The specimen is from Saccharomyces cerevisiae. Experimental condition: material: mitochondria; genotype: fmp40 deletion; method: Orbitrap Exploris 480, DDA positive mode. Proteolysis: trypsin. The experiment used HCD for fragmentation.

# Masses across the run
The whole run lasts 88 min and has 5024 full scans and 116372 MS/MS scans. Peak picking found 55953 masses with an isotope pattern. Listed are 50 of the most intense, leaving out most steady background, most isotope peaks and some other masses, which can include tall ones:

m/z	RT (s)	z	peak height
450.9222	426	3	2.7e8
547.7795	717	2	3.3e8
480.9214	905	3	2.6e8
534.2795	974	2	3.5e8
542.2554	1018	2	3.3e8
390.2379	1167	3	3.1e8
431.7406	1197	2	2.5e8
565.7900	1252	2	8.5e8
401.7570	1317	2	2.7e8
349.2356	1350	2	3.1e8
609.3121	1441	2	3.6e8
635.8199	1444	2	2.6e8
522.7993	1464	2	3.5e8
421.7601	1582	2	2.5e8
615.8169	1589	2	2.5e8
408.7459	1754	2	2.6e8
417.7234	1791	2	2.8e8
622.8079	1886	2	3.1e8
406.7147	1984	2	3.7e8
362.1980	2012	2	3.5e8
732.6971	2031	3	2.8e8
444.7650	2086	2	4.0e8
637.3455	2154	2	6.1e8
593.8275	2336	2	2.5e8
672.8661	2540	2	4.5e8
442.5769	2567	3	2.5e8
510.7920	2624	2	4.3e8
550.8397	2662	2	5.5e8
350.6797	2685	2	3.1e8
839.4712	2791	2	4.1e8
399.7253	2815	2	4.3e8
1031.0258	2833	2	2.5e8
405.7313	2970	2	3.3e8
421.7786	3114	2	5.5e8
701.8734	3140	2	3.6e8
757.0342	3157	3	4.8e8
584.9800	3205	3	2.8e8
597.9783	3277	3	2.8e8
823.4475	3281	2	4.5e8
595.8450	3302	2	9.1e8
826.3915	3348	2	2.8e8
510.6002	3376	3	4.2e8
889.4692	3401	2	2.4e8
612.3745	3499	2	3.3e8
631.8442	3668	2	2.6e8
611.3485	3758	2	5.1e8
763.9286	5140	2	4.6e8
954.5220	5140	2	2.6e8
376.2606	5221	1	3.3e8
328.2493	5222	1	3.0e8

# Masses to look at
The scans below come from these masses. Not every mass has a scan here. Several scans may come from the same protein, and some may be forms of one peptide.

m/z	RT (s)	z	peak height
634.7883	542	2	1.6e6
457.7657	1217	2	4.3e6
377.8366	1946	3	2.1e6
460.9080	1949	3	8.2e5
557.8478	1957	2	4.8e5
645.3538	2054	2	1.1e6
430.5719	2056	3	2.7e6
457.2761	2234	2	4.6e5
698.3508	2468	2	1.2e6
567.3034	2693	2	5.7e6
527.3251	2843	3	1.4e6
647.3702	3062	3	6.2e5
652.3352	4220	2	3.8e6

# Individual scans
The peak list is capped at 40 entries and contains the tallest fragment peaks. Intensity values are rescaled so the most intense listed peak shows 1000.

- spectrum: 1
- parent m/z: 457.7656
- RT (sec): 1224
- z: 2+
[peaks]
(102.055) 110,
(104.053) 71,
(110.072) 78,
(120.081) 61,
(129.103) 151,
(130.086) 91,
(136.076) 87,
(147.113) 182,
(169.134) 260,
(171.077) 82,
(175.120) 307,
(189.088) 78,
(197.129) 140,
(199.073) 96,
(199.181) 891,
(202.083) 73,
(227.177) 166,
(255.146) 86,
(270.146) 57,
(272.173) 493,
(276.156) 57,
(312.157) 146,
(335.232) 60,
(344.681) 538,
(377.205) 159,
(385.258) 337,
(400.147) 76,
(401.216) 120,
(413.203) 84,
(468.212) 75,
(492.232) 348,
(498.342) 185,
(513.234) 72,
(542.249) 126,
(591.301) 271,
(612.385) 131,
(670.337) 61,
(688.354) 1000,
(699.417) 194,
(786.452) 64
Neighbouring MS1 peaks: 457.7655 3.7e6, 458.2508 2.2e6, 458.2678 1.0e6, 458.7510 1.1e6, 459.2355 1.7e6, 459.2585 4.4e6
Annotation: 147.113 -> y1+ +K, 276.156 -> y2+ +E, 377.205 -> y3+ +T, 492.232 -> y4+ +D, 591.301 -> y5+ +V, 688.354 -> y6+ +P, 344.681 -> y6++, 227.177 -> b2+ +LI, 129.103 -> y1-H2O+, 130.086 -> y1-NH3+, 670.337 -> y6-H2O+, 199.181 -> a2+, 169.134 -> int. PV-CO, 197.129 -> int. PV, 312.157 -> int. PVD, 413.203 -> int. PVDT, 542.249 -> int. PVDTE, 102.055 -> E immonium
Leading candidate: LIPVDTEK
Conf.: secure
Lower-ranked matches: none close

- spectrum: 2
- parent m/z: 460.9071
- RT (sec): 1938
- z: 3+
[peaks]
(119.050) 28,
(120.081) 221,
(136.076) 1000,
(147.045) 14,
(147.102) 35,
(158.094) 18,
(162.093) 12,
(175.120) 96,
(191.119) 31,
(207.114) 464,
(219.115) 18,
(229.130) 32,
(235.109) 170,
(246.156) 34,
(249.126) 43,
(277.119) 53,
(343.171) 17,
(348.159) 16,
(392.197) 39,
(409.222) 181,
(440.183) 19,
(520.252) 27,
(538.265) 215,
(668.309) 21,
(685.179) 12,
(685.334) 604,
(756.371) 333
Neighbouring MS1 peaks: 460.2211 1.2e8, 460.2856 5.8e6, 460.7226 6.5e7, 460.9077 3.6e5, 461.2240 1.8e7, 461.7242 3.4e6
Annotation: -
Leading candidate: not identified

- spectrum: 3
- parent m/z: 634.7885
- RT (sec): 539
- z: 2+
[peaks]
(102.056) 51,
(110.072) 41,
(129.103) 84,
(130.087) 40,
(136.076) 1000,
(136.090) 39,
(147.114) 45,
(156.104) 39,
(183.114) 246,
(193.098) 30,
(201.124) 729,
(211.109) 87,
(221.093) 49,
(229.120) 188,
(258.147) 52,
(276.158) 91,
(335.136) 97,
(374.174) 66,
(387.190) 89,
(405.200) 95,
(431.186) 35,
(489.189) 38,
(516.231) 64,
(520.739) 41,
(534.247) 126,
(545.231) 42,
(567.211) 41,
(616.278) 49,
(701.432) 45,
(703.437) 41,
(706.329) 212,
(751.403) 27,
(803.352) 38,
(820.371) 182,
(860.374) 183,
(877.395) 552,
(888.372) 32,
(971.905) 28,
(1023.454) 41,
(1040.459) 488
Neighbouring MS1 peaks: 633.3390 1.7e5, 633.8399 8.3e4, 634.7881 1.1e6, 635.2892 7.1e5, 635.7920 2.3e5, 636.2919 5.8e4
Annotation: 147.114 -> y1+ +K, 276.158 -> y2+ +E, 405.200 -> y3+ +E, 534.247 -> y4+ +E, 706.329 -> y6+ +AT, 820.371 -> y7+ +N, 877.395 -> y8+ +G, 1040.459 -> y9+ +Y, 229.120 -> b2+ +EV, 129.103 -> y1-H2O+, 130.087 -> y1-NH3+, 258.147 -> y2-H2O+, 387.190 -> y3-H2O+, 516.231 -> y4-H2O+, 803.352 -> y7-NH3+, 860.374 -> y8-NH3+, 211.109 -> b2-H2O+, 374.174 -> b3-H2O+, 616.278 -> b6-H2O+, 102.056 -> a1+, 201.124 -> a2+, 193.098 -> int. YG-CO, 221.093 -> int. YG, 335.136 -> int. YGN, 489.189 -> int. TEEE, 136.076 -> Y immonium
Leading candidate: EVYGNATEEEK
Conf.: secure
Lower-ranked matches: none close

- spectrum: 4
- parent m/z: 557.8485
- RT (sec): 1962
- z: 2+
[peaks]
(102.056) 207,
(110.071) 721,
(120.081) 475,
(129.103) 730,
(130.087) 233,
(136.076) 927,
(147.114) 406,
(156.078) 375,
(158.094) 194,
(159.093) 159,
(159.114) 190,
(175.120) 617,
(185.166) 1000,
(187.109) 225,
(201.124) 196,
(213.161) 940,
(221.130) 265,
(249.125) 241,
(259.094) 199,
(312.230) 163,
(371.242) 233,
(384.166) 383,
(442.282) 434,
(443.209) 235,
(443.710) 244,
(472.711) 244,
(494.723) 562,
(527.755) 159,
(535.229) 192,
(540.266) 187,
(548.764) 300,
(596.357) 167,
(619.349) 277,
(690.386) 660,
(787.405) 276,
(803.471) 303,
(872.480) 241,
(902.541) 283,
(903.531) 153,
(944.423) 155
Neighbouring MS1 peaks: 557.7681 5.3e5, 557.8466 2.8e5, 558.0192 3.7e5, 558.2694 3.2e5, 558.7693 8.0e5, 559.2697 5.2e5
Annotation: 147.114 -> y1+ +K, 619.349 -> y7+, 690.386 -> y8+ +A, 803.471 -> y9+ +I, 902.541 -> y10+ +V, 213.161 -> b2+ +VI, 312.230 -> b3+ +V, 129.103 -> y1-H2O+, 130.087 -> y1-NH3+, 187.109 -> y2-NH3+, 185.166 -> a2+
Leading candidate: VIVIAGTTGVGK
Conf.: probable
Lower-ranked matches: none close

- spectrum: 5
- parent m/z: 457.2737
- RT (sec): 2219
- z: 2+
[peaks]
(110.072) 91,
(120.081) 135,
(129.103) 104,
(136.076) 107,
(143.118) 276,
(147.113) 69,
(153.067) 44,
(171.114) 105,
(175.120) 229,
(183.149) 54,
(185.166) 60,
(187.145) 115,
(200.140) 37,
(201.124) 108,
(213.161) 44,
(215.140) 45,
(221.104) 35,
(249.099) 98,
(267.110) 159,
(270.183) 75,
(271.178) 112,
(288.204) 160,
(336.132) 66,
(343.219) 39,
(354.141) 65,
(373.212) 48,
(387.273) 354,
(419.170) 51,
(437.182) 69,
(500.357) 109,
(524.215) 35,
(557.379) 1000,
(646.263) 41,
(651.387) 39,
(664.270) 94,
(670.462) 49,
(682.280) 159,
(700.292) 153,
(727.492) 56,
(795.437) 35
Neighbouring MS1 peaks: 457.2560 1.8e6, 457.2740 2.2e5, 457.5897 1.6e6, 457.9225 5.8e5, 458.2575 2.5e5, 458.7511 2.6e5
Annotation: 147.113 -> y1+ +K, 343.219 -> y6++, 129.103 -> y1-H2O+, 201.124 -> a2+
Leading candidate: DIPIITNK
Conf.: outside chance
Lower-ranked matches: none close
Looks chimeric with: EHSTSTGIGLVLR [z=3] - 175.120 -> y1+, 267.110 -> b2+, 288.204 -> y2+, 354.141 -> b3+, 387.273 -> y3+, 500.357 -> y4+, 557.379 -> y5+, 670.462 -> y6+, 700.292 -> b7+

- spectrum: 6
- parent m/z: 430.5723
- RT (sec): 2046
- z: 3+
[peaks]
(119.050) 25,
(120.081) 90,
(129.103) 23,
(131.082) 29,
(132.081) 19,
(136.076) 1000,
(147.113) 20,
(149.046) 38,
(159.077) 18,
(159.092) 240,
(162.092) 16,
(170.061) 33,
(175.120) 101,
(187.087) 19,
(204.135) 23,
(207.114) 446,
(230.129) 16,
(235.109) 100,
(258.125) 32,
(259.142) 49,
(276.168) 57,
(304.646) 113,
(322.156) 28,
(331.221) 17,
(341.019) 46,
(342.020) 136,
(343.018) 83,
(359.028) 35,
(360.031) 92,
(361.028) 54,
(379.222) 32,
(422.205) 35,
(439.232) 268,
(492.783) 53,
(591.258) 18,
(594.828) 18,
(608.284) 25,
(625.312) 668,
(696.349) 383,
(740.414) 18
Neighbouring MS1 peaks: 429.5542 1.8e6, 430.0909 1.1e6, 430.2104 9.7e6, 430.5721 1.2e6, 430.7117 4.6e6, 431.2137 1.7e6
Annotation: 175.120 -> y1+ +R, 331.221 -> y2+ +R, 379.222 -> y6++, 492.783 -> y9++ +GGI, 594.828 -> y11++ +GF, 159.077 -> b2+ +TG, 740.414 -> y6-NH3+, 131.082 -> a2+, 120.081 -> F immonium
Leading candidate: TGFGGIPITDRR
Conf.: probable
Lower-ranked matches: none close

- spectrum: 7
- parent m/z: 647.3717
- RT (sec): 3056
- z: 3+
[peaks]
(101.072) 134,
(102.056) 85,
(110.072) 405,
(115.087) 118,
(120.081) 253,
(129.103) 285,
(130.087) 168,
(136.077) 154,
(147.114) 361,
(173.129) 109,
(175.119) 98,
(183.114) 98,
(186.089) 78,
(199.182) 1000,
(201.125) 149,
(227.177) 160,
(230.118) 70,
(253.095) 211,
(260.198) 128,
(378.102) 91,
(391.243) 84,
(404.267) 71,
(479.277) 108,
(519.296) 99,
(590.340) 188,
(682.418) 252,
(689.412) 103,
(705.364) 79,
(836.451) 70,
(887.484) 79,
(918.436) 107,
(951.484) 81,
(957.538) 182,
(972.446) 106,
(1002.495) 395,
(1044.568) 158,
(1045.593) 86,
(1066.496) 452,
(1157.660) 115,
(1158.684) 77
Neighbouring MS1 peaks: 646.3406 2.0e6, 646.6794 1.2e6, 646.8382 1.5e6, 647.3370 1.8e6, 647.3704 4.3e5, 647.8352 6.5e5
Annotation: 147.114 -> y1+ +K, 404.267 -> y3+ +TR, 519.296 -> y4+ +D, 957.538 -> y8+, 479.277 -> y8++, 1044.568 -> y9+ +S, 1157.660 -> y10+ +L, 230.118 -> b3+ +AAS, 129.103 -> y1-H2O+, 130.087 -> y1-NH3+, 115.087 -> a2+, 102.056 -> E immonium
Leading candidate: AASLANAAILSPEVIDTRK
Conf.: probable
Lower-ranked matches: none close

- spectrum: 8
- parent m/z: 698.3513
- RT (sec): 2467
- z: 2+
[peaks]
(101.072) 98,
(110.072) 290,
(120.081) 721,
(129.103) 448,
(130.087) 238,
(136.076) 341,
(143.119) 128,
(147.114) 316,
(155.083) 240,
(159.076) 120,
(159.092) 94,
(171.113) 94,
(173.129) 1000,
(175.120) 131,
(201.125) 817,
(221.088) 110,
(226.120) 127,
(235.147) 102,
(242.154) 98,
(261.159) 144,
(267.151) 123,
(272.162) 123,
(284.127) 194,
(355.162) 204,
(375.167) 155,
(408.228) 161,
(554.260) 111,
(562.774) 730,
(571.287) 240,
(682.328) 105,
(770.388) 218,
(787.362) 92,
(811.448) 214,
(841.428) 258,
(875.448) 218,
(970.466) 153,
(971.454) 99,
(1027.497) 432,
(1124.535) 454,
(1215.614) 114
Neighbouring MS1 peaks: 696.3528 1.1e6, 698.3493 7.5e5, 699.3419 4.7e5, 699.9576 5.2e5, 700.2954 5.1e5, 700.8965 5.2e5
Annotation: 147.114 -> y1+ +K, 261.159 -> y2+ +N, 408.228 -> y3+ +F, 571.287 -> y4+ +Y, 770.388 -> y6+ +AQ, 841.428 -> y7+ +A, 970.466 -> y8+ +E, 1027.497 -> y9+ +G, 1124.535 -> y10+ +P, 562.774 -> y10++, 201.125 -> b2+ +SI, 272.162 -> b3+ +A, 129.103 -> y1-H2O+, 130.087 -> y1-NH3+, 554.260 -> y4-NH3+, 682.328 -> y5-NH3+, 971.454 -> b10-NH3+, 173.129 -> a2+, 155.083 -> int. PG, 226.120 -> int. APG, 284.127 -> int. PGE, 355.162 -> int. APGE, 101.072 -> Q immonium, 120.081 -> F immonium, 136.076 -> Y immonium
Leading candidate: SIAPGEAAQYFNK
Conf.: secure
Lower-ranked matches: none close

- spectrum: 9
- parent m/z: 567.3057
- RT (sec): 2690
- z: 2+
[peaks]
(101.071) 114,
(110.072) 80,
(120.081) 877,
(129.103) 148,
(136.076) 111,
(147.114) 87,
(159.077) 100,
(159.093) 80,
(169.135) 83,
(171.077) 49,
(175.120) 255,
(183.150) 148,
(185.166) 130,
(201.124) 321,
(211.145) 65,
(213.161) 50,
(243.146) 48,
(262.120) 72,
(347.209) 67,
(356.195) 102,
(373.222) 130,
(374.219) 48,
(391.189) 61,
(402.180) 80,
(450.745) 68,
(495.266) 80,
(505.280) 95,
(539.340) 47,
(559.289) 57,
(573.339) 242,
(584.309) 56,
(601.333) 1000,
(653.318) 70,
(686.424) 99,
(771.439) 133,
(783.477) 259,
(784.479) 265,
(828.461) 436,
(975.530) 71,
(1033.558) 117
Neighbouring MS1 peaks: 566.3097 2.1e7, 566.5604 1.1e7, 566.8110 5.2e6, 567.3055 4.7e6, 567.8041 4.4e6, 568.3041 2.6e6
Annotation: 175.120 -> y1+ +R, 601.333 -> y5+, 771.439 -> y7+ +GI, 828.461 -> y8+ +G, 975.530 -> y9+ +F, 159.077 -> b2+ +TG, 584.309 -> y5-NH3+, 402.180 -> b5-H2O+, 183.150 -> int. IP-CO, 211.145 -> int. IP, 262.120 -> int. GFG, 120.081 -> F immonium
Leading candidate: TGFGGIPITDR
Conf.: secure
Lower-ranked matches: none close

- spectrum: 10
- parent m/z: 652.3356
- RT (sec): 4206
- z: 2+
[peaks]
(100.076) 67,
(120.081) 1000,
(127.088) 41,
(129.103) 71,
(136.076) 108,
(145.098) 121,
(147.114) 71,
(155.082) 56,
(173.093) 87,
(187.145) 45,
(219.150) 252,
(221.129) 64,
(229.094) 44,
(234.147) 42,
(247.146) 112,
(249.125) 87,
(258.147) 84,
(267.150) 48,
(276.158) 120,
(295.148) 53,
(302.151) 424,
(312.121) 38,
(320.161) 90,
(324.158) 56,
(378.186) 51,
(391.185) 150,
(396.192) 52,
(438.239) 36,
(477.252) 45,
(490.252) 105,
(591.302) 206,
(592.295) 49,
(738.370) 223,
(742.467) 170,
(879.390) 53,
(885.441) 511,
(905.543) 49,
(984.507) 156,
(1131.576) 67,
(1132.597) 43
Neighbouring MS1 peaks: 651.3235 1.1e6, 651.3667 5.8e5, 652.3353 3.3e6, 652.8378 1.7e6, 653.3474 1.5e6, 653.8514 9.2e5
Annotation: 147.114 -> y1+ +K, 276.158 -> y2+ +E, 391.185 -> y3+ +D, 490.252 -> y4+ +V, 591.302 -> y5+ +T, 738.370 -> y6+ +F, 885.441 -> y7+ +F, 984.507 -> y8+ +V, 1131.576 -> y9+ +F, 173.093 -> b2+ +AT, 320.161 -> b3+ +F, 129.103 -> y1-H2O+, 258.147 -> y2-H2O+, 155.082 -> b2-H2O+, 302.151 -> b3-H2O+, 145.098 -> a2+, 219.150 -> int. FV-CO, 221.129 -> int. TF-CO, 247.146 -> int. FV, 249.125 -> int. TF, 267.150 -> int. FF-CO, 295.148 -> int. FF, 378.186 -> int. FFT-H2O, 396.192 -> int. FFT, 120.081 -> F immonium
Leading candidate: ATFVFFTVDEK
Conf.: secure
Lower-ranked matches: none close

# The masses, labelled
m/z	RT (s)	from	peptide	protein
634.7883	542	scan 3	EVYGNATEEEK	YNR040W
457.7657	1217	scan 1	LIPVDTEK	COX11
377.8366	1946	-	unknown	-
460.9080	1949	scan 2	unknown	-
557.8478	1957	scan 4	VIVIAGTTGVGK	MOD5
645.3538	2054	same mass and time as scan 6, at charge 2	TGFGGIPITDRR	COX11
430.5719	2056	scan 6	TGFGGIPITDRR	COX11
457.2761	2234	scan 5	DIPIITNK (only a guess)	MOD5, if the peptide is right
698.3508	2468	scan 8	SIAPGEAAQYFNK	COX11
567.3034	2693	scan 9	TGFGGIPITDR	COX11
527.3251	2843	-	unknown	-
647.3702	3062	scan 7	AASLANAAILSPEVIDTRK	COX11
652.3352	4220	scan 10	ATFVFFTVDEK	YNR040W

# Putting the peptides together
- Scans 1, 6, 7, 8 and 9: 5 peptides of Cytochrome c oxidase assembly protein COX11, mitochondrial (COX11, P19516). These scans cover residues 114-125, 132-139, 193-205 and 278-296 of its 300 residues.
- Scans 3 and 10: 2 peptides of Uncharacterized protein YNR040W (YNR040W, P53736). These scans cover residues 70-80 and 174-184 of its 256 residues.